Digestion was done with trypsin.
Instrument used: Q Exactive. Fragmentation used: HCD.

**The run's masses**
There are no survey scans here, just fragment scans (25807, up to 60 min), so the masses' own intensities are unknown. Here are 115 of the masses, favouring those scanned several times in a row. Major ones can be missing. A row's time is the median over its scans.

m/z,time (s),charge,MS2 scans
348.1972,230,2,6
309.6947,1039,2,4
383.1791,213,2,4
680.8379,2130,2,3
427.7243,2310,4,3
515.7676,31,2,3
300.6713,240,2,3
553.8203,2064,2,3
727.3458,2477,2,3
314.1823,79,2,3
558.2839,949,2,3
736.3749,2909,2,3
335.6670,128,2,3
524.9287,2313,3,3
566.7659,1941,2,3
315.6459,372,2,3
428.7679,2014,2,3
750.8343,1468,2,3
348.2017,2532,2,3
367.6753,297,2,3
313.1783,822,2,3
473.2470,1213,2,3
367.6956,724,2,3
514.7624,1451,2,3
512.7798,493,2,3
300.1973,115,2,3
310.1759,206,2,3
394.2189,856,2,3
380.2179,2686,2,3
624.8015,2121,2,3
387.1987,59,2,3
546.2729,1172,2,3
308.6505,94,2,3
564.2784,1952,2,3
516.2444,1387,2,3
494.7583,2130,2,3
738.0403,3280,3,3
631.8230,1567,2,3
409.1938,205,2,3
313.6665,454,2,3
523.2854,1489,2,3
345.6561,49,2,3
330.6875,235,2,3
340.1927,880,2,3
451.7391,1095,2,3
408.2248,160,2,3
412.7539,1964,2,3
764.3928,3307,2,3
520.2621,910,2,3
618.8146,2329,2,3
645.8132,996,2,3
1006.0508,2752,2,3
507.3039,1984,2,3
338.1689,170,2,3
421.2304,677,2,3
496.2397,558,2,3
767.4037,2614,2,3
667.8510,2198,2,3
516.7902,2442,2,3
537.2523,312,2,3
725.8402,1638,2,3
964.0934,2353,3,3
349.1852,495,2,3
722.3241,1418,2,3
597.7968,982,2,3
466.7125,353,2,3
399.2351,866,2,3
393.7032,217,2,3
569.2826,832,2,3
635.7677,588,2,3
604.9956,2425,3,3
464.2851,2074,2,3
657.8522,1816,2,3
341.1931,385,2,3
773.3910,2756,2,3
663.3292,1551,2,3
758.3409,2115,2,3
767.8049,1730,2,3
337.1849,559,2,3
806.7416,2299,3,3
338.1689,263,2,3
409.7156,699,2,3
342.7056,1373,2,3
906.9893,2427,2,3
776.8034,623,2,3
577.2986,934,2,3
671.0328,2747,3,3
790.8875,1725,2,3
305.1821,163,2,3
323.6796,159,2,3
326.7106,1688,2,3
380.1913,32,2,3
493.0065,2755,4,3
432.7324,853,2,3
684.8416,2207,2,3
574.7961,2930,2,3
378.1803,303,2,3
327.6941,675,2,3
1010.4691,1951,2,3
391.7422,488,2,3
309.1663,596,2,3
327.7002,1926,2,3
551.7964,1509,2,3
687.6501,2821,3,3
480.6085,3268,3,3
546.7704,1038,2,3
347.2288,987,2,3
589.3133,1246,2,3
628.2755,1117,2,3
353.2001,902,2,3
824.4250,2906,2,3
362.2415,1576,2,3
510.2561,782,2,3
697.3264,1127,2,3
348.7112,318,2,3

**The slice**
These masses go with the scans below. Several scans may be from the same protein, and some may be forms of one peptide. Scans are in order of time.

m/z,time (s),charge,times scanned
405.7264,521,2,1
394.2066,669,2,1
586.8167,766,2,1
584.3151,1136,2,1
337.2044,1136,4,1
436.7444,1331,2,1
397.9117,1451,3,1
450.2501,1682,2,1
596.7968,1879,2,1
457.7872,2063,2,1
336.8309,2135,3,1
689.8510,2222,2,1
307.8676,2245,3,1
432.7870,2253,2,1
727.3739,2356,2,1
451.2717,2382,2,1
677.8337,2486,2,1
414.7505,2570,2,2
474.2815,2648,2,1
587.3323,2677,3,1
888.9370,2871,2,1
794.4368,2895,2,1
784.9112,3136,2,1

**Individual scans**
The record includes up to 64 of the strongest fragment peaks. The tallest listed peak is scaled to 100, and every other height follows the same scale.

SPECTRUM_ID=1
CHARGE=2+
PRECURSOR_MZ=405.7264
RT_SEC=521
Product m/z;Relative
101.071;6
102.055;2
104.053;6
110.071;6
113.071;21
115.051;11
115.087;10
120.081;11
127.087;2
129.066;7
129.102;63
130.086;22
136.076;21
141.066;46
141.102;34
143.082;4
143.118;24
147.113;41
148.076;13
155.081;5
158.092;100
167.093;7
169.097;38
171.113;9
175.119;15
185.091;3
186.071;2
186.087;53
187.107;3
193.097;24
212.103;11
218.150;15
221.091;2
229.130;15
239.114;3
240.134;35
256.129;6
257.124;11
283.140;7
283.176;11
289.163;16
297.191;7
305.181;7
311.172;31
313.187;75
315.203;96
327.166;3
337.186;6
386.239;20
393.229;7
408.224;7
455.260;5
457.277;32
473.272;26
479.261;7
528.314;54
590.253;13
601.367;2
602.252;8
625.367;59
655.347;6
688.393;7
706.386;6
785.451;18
Best hit: NAPAAAPAK
Assignment confidence: near certain, 99%
Fragment matches:
147.11	y1
218.15	y2
315.20	y3
386.24	y4
457.28	y5
528.31	y6
625.37	y7
313.19	y7^2
186.09	b2
283.14	b3
129.10	y1-18
130.09	y1-17
297.19	y3-18
158.09	a2
115.09	int. AA-28
141.10	int. AP-28
143.08	int. AA
169.10	int. AP
240.13	int. APA
311.17	int. APAA
408.22	int. PAAAP
479.26	int. PAAAPA

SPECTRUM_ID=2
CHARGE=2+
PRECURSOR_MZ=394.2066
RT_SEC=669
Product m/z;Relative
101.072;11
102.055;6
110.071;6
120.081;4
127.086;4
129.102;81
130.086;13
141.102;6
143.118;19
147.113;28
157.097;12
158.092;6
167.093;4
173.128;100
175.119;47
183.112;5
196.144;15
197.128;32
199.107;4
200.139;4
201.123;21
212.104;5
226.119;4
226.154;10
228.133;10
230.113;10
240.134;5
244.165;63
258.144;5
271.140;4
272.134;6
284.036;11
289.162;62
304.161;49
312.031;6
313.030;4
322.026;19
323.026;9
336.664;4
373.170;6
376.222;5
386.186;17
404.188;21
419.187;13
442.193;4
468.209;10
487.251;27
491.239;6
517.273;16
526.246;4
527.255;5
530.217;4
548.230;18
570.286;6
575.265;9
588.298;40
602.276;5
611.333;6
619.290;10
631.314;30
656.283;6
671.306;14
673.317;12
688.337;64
Best hit: VGNIDNR
Assignment confidence: near certain, 99%
Fragment matches:
175.12	y1
289.16	y2
404.19	y3
517.27	y4
631.31	y5
688.34	y6
157.10	b2
271.14	b3
158.09	y1-17
272.13	y2-17
671.31	y6-17
129.10	a2

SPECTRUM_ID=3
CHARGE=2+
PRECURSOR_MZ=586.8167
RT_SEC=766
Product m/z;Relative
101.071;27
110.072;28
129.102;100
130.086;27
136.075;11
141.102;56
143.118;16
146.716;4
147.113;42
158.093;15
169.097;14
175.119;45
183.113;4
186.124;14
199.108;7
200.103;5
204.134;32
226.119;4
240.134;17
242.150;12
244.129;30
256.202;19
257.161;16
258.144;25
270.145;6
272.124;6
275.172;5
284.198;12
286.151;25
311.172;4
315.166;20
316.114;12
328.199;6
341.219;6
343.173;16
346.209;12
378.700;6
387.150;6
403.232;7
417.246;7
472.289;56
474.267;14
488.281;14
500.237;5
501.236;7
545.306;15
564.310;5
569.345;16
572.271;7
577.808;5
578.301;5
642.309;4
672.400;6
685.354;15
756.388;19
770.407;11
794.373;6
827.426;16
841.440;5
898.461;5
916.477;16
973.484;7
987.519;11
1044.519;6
Best hit: [Carbamidomethyl]-KADEALAAAQK
Assignment confidence: toss-up, 45%
Alternative assignments: K[Carbamidomethyl]ADEALAAAQK (long shot, 20%); KADE[Carbamidomethyl]ALAAAQK (long shot, 10%)
The site of the modification is ambiguous.
Fragment matches, assuming the first:
147.11	y1
275.17	y2
346.21	y3
417.25	y4
488.28	y5
672.40	y7
916.48	y9
987.52	y10
186.12	b1
257.16	b2
501.24	b4
572.27	b5
685.35	b6
343.17	b6^2
756.39	b7
378.70	b7^2
827.43	b8
898.46	b9
129.10	y1-18
130.09	y1-17
258.14	y2-17
328.20	y7-17^2
240.13	b2-17
577.81	prec-18^2
578.30	prec-17^2
316.11	int. ADE
387.15	int. ADEA
101.07	imm Q

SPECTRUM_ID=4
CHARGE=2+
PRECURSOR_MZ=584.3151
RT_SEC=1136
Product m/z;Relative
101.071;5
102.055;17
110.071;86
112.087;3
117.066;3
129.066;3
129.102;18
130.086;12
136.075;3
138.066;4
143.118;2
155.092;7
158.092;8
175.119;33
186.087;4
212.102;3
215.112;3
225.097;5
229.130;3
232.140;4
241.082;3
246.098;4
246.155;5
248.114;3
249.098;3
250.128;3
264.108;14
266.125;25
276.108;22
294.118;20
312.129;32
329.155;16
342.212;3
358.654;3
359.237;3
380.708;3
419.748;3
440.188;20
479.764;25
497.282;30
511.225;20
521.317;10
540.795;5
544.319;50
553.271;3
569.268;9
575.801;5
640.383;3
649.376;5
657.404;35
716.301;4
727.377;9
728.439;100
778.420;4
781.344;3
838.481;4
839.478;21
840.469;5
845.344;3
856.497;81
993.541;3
Best hit: SSHQAIGQLAR
Assignment confidence: near certain, 99%
Fragment matches:
175.12	y1
246.16	y2
359.24	y3
544.32	y5
657.40	y6
728.44	y7
856.50	y8
497.28	y9^2
540.80	y10^2
312.13	b3
440.19	b4
511.23	b5
158.09	y1-17
229.13	y2-17
342.21	y3-17
640.38	y6-17
839.48	y8-17
294.12	b3-18
575.80	prec-17^2
186.09	int. GQ
225.10	int. SH
266.13	int. HQ
101.07	imm Q
110.07	imm H
112.09	imm R-17

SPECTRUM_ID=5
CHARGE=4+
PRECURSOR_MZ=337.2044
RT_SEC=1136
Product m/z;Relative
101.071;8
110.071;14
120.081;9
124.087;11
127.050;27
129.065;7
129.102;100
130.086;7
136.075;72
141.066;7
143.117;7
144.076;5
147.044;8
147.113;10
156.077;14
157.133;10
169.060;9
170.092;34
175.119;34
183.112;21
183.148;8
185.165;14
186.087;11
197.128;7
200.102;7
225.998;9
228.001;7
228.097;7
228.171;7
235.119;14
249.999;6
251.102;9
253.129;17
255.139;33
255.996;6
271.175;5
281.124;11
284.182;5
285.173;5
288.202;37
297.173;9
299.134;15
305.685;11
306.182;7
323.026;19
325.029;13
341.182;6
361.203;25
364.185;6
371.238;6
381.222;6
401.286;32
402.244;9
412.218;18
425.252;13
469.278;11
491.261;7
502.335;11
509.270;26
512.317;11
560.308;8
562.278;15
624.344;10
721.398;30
Best hit: GQVLVKPGSVKPH
Assignment confidence: near certain, 99%
Fragment matches:
156.08	y1
253.13	y2
381.22	y3
624.34	y6
721.40	y7
361.20	y7^2
425.25	y8^2
186.09	b2
235.12	y2-18
169.06	b2-17
101.07	imm Q
110.07	imm H

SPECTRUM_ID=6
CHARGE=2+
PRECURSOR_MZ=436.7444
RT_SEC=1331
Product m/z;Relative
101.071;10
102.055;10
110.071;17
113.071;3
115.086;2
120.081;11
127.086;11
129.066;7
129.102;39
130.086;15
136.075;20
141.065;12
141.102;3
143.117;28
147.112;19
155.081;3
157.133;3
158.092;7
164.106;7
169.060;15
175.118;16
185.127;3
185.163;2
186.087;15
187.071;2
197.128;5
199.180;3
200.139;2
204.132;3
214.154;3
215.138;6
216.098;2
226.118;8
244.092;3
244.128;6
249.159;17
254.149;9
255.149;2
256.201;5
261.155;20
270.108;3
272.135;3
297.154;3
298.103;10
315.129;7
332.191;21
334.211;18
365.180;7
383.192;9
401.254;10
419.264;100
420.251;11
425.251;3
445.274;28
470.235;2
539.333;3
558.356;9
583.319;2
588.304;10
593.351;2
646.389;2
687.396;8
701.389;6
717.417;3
Best hit: ANELLANK
Assignment confidence: near certain, 99%
Fragment matches:
147.11	y1
261.16	y2
332.19	y3
445.27	y4
558.36	y5
687.40	y6
186.09	b2
315.13	b3
129.10	y1-18
130.09	y1-17
244.13	y2-17
169.06	b2-17
298.10	b3-17
158.09	a2
102.06	imm E

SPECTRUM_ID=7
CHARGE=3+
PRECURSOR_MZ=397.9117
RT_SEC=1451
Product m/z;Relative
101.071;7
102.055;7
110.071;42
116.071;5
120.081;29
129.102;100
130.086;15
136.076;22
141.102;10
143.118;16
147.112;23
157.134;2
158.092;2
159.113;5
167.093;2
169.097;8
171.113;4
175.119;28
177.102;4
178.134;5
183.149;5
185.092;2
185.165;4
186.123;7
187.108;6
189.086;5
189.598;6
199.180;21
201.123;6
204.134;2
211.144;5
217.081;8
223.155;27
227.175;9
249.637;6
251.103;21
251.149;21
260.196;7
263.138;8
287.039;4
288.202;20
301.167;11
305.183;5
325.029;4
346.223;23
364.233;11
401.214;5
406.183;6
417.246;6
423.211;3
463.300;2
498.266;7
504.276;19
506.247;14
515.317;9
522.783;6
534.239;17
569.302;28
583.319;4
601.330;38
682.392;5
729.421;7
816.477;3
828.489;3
Best hit: HILVKPSEIR
Assignment confidence: near certain, 99%
Fragment matches:
175.12	y1
288.20	y2
417.25	y3
504.28	y4
601.33	y5
301.17	y5^2
729.42	y6
828.49	y7
251.15	b2
364.23	b3
463.30	b4
158.09	y1-17
583.32	y5-18
346.22	b3-18
223.16	a2
102.06	imm E
110.07	imm H

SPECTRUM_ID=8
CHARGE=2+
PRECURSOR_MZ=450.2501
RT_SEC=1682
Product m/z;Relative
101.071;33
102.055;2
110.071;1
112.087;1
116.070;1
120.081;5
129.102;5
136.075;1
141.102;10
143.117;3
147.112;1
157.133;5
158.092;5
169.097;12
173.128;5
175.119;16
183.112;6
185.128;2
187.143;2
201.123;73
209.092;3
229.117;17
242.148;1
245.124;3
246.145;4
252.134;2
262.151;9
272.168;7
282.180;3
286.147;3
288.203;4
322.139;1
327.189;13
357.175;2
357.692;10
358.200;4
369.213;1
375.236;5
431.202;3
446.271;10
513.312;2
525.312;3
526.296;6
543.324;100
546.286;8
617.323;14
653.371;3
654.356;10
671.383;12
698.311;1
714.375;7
Best hit: DLQPALSR
Assignment confidence: near certain, 99%
Fragment matches:
175.12	y1
262.15	y2
375.24	y3
446.27	y4
543.32	y5
272.17	y5^2
671.38	y6
229.12	b2
357.18	b3
158.09	y1-17
245.12	y2-17
525.31	y5-18
526.30	y5-17
653.37	y6-18
654.36	y6-17
327.19	y6-18^2
201.12	a2
141.10	int. PA-28
157.13	int. AL-28
169.10	int. PA
185.13	int. AL
242.15	int. LQ
282.18	int. PAL
369.21	int. PALS
101.07	imm Q
112.09	imm R-17

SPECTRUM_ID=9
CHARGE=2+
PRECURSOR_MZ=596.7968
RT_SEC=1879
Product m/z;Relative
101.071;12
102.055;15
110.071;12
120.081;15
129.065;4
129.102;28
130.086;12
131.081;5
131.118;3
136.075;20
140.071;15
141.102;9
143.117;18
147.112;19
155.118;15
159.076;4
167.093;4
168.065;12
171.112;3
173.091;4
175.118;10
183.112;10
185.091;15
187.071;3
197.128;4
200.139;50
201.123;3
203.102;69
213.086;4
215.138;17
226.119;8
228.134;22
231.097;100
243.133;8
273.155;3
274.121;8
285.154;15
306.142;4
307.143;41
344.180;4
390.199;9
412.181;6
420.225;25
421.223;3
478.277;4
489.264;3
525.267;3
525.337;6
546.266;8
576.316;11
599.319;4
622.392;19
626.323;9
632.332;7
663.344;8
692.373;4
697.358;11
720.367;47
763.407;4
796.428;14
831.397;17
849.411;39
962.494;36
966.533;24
Best hit: TEIEGSGVLC[Carbamidomethyl]K
Assignment confidence: near certain, 99%
Fragment matches:
147.11	y1
307.14	y2
420.23	y3
576.32	y5
663.34	y6
720.37	y7
849.41	y8
962.49	y9
546.27	y10^2
231.10	b2
344.18	b3
129.10	y1-18
130.09	y1-17
831.40	y8-18
213.09	b2-18
203.10	a2
159.08	int. EG-28
187.07	int. EG
215.14	int. EI-28
243.13	int. EI
274.12	int. LC[Carbamidomethyl]
102.06	imm E
Looks chimeric with: NIGIVAHVDAGK, 2+, precursor 597.33. Ions: b2 228.13, b3 285.15, y4 390.20, y5 489.26, y6 626.32, y7 697.36, y8 796.43, y10 966.53

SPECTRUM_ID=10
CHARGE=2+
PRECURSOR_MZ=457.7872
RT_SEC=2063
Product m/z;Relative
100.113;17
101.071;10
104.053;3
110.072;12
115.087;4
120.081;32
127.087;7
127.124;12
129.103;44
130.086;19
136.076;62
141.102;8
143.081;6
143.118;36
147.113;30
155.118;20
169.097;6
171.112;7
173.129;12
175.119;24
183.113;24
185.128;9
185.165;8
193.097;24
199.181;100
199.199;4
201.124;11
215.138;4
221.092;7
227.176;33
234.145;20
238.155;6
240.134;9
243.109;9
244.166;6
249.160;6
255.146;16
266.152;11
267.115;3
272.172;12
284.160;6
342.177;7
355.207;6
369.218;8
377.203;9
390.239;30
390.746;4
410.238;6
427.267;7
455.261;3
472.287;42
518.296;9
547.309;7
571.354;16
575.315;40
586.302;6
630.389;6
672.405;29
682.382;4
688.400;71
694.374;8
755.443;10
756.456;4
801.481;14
Best hit: LLLGQGVSK
Assignment confidence: near certain, 99%
Fragment matches:
147.11	y1
234.15	y2
390.24	y4
518.30	y5
575.32	y6
688.40	y7
801.48	y8
227.18	b2
129.10	y1-18
130.09	y1-17
199.18	a2
243.11	int. GQG
342.18	int. GQGV
101.07	imm Q

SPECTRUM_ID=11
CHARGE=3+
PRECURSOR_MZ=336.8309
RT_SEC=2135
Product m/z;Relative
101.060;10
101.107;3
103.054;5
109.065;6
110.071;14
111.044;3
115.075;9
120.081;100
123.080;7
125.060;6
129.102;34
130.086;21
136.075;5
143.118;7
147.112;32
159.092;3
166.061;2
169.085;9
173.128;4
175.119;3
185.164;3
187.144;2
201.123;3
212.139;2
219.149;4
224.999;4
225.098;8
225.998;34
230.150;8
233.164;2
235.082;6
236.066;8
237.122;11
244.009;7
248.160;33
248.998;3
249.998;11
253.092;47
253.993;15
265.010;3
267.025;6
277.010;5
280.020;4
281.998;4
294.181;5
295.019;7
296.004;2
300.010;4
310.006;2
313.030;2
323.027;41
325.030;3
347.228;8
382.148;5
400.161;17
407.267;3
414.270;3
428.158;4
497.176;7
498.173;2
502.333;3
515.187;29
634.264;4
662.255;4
Best hit: DHFDFVTK
Assignment confidence: near certain, 99%
Fragment matches:
147.11	y1
248.16	y2
347.23	y3
253.09	b2
400.16	b3
515.19	b4
662.26	b5
129.10	y1-18
130.09	y1-17
230.15	y2-18
235.08	b2-18
382.15	b3-18
497.18	b4-18
225.10	a2
634.26	a5
173.13	int. VT-28
201.12	int. VT
101.11	imm K
110.07	imm H
120.08	imm F

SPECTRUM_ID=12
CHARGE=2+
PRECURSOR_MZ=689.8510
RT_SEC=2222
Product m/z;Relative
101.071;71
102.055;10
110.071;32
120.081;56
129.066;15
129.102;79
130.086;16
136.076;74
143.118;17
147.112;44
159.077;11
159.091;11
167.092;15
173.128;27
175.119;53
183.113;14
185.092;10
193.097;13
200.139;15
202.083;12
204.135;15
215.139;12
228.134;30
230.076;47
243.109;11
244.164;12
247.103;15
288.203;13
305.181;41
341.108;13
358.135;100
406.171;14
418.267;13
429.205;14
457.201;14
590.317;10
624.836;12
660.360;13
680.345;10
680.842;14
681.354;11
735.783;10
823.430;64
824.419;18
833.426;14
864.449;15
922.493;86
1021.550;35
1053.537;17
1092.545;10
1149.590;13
Best hit: NDQVVYNQLTGK
Assignment confidence: near certain, 99%
Fragment matches:
147.11	y1
204.14	y2
305.18	y3
418.27	y4
660.36	y6
823.43	y7
922.49	y8
1021.55	y9
230.08	b2
358.14	b3
457.20	b4
129.10	y1-18
130.09	y1-17
341.11	b3-17
202.08	a2
429.21	a4
680.84	prec-18^2
159.08	int. TG
200.14	int. QV-28
215.14	int. LT
228.13	int. QV
243.11	int. NQ
406.17	int. YNQ
101.07	imm Q
136.08	imm Y

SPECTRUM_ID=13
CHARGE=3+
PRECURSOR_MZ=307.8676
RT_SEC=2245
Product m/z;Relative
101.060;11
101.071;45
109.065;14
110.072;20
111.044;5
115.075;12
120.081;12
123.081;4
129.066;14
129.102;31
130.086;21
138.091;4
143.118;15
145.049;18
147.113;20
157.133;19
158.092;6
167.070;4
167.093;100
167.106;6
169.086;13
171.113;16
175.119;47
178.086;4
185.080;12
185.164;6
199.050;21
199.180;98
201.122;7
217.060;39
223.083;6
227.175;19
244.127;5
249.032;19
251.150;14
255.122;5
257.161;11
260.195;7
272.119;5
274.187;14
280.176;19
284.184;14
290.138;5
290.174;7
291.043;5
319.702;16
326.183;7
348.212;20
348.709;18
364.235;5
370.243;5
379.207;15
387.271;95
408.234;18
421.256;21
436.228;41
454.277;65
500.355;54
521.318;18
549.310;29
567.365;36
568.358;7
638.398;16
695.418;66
Best hit: LLGAIH[Carbamidomethyl]LK
Assignment confidence: very likely, 90%
Fragment matches:
147.11	y1
260.20	y2
454.28	y3
567.37	y4
284.18	y4^2
638.40	y5
319.70	y5^2
695.42	y6
348.21	y6^2
227.18	b2
129.10	y1-18
130.09	y1-17
199.18	a2
379.21	int. AIH[Carbamidomethyl]
421.26	int. IH[Carbamidomethyl]L
436.23	int. GAIH[Carbamidomethyl]
110.07	imm H

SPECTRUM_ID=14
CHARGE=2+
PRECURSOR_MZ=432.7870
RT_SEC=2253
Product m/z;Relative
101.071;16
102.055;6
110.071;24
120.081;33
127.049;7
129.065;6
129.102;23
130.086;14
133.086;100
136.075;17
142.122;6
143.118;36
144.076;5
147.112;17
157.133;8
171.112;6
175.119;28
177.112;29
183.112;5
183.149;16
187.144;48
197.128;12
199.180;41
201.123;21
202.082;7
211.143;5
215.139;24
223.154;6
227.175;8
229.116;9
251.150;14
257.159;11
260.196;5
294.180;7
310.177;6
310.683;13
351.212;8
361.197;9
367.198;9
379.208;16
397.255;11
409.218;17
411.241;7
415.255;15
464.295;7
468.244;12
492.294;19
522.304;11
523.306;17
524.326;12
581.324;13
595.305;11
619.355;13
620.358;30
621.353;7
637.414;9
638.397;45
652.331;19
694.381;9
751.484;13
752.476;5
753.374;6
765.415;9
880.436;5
Compared with scan 13, the neutral mass is about 57.02 Da lighter. Recurring here: scan 13's b2, y1 and y2. Shifted by that mass: scan 13's y3 to 397.26, y6 to 638.40.
Best hit: LLGAIHLK
Assignment confidence: very likely, 95%
Fragment matches:
147.11	y1
260.20	y2
397.26	y3
638.40	y6
751.48	y7
227.18	b2
129.10	y1-18
130.09	y1-17
199.18	a2
110.07	imm H

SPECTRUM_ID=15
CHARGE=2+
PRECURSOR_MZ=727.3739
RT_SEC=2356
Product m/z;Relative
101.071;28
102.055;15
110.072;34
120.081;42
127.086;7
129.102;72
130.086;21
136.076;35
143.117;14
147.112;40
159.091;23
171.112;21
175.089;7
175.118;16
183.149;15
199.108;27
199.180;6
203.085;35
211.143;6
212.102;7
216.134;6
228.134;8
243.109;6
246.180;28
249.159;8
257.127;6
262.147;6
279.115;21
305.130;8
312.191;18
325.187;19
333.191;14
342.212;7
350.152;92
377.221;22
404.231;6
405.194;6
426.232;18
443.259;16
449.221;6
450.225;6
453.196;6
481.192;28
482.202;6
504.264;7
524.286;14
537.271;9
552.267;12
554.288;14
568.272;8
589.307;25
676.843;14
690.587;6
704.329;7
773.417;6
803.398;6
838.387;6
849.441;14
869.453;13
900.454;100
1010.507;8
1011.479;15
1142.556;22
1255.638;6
Best hit: TPLNQPVDGQAWK
Assignment confidence: near certain, 99%
Fragment matches:
147.11	y1
333.19	y2
404.23	y3
589.31	y5
704.33	y6
803.40	y7
900.45	y8
1142.56	y10
1255.64	y11
676.84	y12^2
199.11	b2
312.19	b3
426.23	b4
554.29	b5
129.10	y1-18
130.09	y1-17
1010.51	y9-18
1011.48	y9-17
537.27	b5-17
171.11	a2
325.19	int. PLN
568.27	int. PVDGQA
101.07	imm Q
159.09	imm W

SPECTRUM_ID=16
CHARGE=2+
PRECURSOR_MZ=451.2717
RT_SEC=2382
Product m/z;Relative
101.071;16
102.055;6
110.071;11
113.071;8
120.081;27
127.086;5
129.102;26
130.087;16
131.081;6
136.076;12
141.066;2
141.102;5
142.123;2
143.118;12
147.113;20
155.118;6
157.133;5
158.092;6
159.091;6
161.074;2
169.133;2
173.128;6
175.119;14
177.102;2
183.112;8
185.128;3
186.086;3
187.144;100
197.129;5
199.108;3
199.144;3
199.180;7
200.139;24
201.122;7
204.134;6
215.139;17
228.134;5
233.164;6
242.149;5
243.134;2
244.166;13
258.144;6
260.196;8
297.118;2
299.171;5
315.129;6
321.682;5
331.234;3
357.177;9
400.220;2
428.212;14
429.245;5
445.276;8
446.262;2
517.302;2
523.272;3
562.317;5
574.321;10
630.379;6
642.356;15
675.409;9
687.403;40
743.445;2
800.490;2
Best hit: TLLENAIK
Assignment confidence: near certain, 99%
Fragment matches:
147.11	y1
260.20	y2
331.23	y3
445.28	y4
574.32	y5
687.40	y6
800.49	y7
215.14	b2
129.10	y1-18
130.09	y1-17
197.13	b2-18
187.14	a2
297.12	int. ENA-18
299.17	int. NAI
315.13	int. ENA
357.18	int. LEN
428.21	int. LENA
102.06	imm E

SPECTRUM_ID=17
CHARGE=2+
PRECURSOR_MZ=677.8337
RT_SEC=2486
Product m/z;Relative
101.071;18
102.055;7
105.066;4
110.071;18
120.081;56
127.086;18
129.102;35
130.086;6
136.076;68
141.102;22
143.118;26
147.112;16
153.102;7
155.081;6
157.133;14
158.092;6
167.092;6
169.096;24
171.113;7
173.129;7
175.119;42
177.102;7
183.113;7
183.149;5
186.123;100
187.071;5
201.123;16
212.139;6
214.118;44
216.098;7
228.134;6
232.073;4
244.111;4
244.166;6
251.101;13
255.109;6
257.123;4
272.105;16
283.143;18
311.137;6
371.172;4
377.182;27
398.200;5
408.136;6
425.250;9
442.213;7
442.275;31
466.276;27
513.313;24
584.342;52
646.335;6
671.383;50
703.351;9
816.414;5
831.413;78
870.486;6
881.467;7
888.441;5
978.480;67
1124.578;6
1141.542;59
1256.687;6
Best hit: NVYFC[Carbamidomethyl]SAAPAVR
Assignment confidence: near certain, 99%
Fragment matches:
175.12	y1
442.28	y4
513.31	y5
671.38	y7
831.41	y8
978.48	y9
1141.54	y10
214.12	b2
377.18	b3
158.09	y1-17
425.25	y4-17
186.12	a2
141.10	int. AP-28
143.12	int. AV-28
169.10	int. AP
171.11	int. AV
283.14	int. YF-28
311.14	int. YF
120.08	imm F
136.08	imm Y

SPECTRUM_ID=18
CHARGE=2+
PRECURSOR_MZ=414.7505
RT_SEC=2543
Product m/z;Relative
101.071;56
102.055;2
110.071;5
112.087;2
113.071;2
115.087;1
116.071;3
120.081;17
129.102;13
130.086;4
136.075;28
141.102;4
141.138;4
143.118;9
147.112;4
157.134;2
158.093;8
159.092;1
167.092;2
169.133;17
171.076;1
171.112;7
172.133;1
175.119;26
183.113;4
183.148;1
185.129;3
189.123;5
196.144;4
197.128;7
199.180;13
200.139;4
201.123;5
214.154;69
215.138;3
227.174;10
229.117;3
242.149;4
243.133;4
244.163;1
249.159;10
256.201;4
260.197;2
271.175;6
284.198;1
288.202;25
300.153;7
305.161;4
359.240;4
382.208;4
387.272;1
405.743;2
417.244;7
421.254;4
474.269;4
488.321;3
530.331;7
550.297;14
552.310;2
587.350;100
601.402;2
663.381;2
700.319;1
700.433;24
Best hit: QLIDALR
Assignment confidence: toss-up, 45%
Alternative assignments: QLIDAIR (toss-up, 45%); IQDLAIR (long shot, 10%)
Fragment matches, assuming the first:
175.12	y1
288.20	y2
359.24	y3
474.27	y4
587.35	y5
700.43	y6
242.15	b2
158.09	y1-17
271.18	y2-17
101.07	a1
214.15	a2
405.74	prec-18^2
157.13	int. AL-28
185.13	int. AL
199.18	int. LI-28
201.12	int. ID-28
227.17	int. LI
229.12	int. ID
300.15	int. IDA
112.09	imm R-17

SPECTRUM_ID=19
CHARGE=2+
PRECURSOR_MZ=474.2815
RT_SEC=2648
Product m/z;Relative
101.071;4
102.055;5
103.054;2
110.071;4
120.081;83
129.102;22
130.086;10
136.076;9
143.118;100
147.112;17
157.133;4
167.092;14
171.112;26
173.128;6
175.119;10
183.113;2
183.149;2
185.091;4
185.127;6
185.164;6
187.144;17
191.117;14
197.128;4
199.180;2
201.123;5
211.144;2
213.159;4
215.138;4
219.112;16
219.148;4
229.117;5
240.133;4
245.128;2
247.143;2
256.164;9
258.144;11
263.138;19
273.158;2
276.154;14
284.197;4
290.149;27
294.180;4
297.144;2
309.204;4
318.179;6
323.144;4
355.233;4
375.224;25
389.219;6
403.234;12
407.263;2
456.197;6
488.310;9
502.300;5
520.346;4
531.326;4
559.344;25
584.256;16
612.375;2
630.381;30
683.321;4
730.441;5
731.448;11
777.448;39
Best hit: AVFAAIVEK
Assignment confidence: near certain, 99%
Fragment matches:
147.11	y1
276.15	y2
375.22	y3
488.31	y4
559.34	y5
630.38	y6
777.45	y7
171.11	b2
318.18	b3
389.22	b4
129.10	y1-18
130.09	y1-17
258.14	y2-18
612.38	y6-18
143.12	a2
157.13	int. AI-28
185.13	int. AI
185.16	int. IV-28
191.12	int. FA-28
201.12	int. VE-28
213.16	int. IV
219.11	int. FA
219.15	int. VF-28
229.12	int. VE
247.14	int. VF
256.16	int. AAI
284.20	int. AIV
290.15	int. FAA
355.23	int. AAIV
403.23	int. FAAI
102.06	imm E
120.08	imm F

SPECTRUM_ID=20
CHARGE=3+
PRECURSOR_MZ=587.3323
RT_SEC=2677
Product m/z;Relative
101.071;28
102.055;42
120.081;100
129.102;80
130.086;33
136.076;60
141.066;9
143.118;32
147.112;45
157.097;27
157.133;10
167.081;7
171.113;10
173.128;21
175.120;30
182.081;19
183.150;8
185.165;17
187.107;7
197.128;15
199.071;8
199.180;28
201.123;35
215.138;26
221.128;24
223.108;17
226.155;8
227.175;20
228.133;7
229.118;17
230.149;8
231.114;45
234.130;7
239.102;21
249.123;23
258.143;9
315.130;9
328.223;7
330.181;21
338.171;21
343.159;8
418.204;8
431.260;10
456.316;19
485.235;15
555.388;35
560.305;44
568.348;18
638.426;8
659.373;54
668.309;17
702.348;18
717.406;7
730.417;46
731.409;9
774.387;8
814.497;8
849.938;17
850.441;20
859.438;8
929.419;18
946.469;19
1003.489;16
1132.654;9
Best hit: KTLLVTTGSEAVENAVK
Assignment confidence: near certain, 99%
Fragment matches:
147.11	y1
431.26	y4
560.31	y5
659.37	y6
730.42	y7
859.44	y8
946.47	y9
1003.49	y10
230.15	b2
456.32	b4
555.39	b5
814.50	b8
129.10	y1-18
130.09	y1-17
638.43	b6-18
315.13	int. ENA
328.22	int. TLL
343.16	int. VEN
102.06	imm E

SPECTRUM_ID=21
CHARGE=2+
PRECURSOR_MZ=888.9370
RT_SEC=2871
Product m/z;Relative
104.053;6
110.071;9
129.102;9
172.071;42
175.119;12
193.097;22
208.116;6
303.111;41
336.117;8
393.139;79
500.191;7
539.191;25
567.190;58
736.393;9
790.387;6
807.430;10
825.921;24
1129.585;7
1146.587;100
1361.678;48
Best hit: GNMISQPNQASEVVFR
Assignment confidence: very likely, 90%
Fragment matches:
175.12	y1
736.39	y6
807.43	y7
1146.59	y10
1361.68	y12
172.07	b2
303.11	b3
104.05	imm M

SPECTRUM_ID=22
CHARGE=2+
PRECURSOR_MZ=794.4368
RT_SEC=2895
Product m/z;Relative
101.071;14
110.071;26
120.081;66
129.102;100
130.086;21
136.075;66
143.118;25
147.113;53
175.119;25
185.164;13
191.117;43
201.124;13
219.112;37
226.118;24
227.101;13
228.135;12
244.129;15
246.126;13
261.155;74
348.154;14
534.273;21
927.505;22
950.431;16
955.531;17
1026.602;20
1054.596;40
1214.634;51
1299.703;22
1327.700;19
Best hit: AFEAGLRPIVC[Carbamidomethyl]INK
Assignment confidence: near certain, 99%
Fragment matches:
147.11	y1
261.16	y2
534.27	y4
219.11	b2
348.15	b3
955.53	b9
1054.60	b10
1214.63	b11
1327.70	b12
129.10	y1-18
130.09	y1-17
244.13	y2-17
191.12	a2
1026.60	a10
228.14	int. IN
120.08	imm F

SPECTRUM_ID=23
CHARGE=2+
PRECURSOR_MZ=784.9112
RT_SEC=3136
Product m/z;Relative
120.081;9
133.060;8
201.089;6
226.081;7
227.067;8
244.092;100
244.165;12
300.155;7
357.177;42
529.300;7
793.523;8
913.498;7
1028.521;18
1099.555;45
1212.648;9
Best hit: DQLIADLAEAVDAPK
Assignment confidence: near certain, 99%
Fragment matches:
244.17	y2
529.30	y5
913.50	y9
1028.52	y10
1099.56	y11
1212.65	y12
244.09	b2
357.18	b3
226.08	b2-18
227.07	b2-17
201.09	int. AE
300.16	int. IAD

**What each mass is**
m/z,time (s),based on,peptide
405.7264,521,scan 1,NAPAAAPAK
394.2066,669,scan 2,VGNIDNR
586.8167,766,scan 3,[Carbamidomethyl]-KADEALAAAQK (only a guess)
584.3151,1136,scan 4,SSHQAIGQLAR
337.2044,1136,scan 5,GQVLVKPGSVKPH
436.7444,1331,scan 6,ANELLANK
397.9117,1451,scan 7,HILVKPSEIR
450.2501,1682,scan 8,DLQPALSR
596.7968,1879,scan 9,TEIEGSGVLC[Carbamidomethyl]K
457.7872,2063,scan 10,LLLGQGVSK
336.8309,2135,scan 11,DHFDFVTK
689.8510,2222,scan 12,NDQVVYNQLTGK
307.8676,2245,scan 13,LLGAIH[Carbamidomethyl]LK
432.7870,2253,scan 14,LLGAIHLK
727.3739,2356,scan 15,TPLNQPVDGQAWK
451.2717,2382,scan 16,TLLENAIK
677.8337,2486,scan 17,NVYFC[Carbamidomethyl]SAAPAVR
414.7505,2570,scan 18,QLIDALR (I or L uncertain)
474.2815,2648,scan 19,AVFAAIVEK
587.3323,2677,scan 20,KTLLVTTGSEAVENAVK
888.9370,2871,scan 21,GNMISQPNQASEVVFR
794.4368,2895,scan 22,AFEAGLRPIVC[Carbamidomethyl]INK
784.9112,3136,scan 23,DQLIADLAEAVDAPK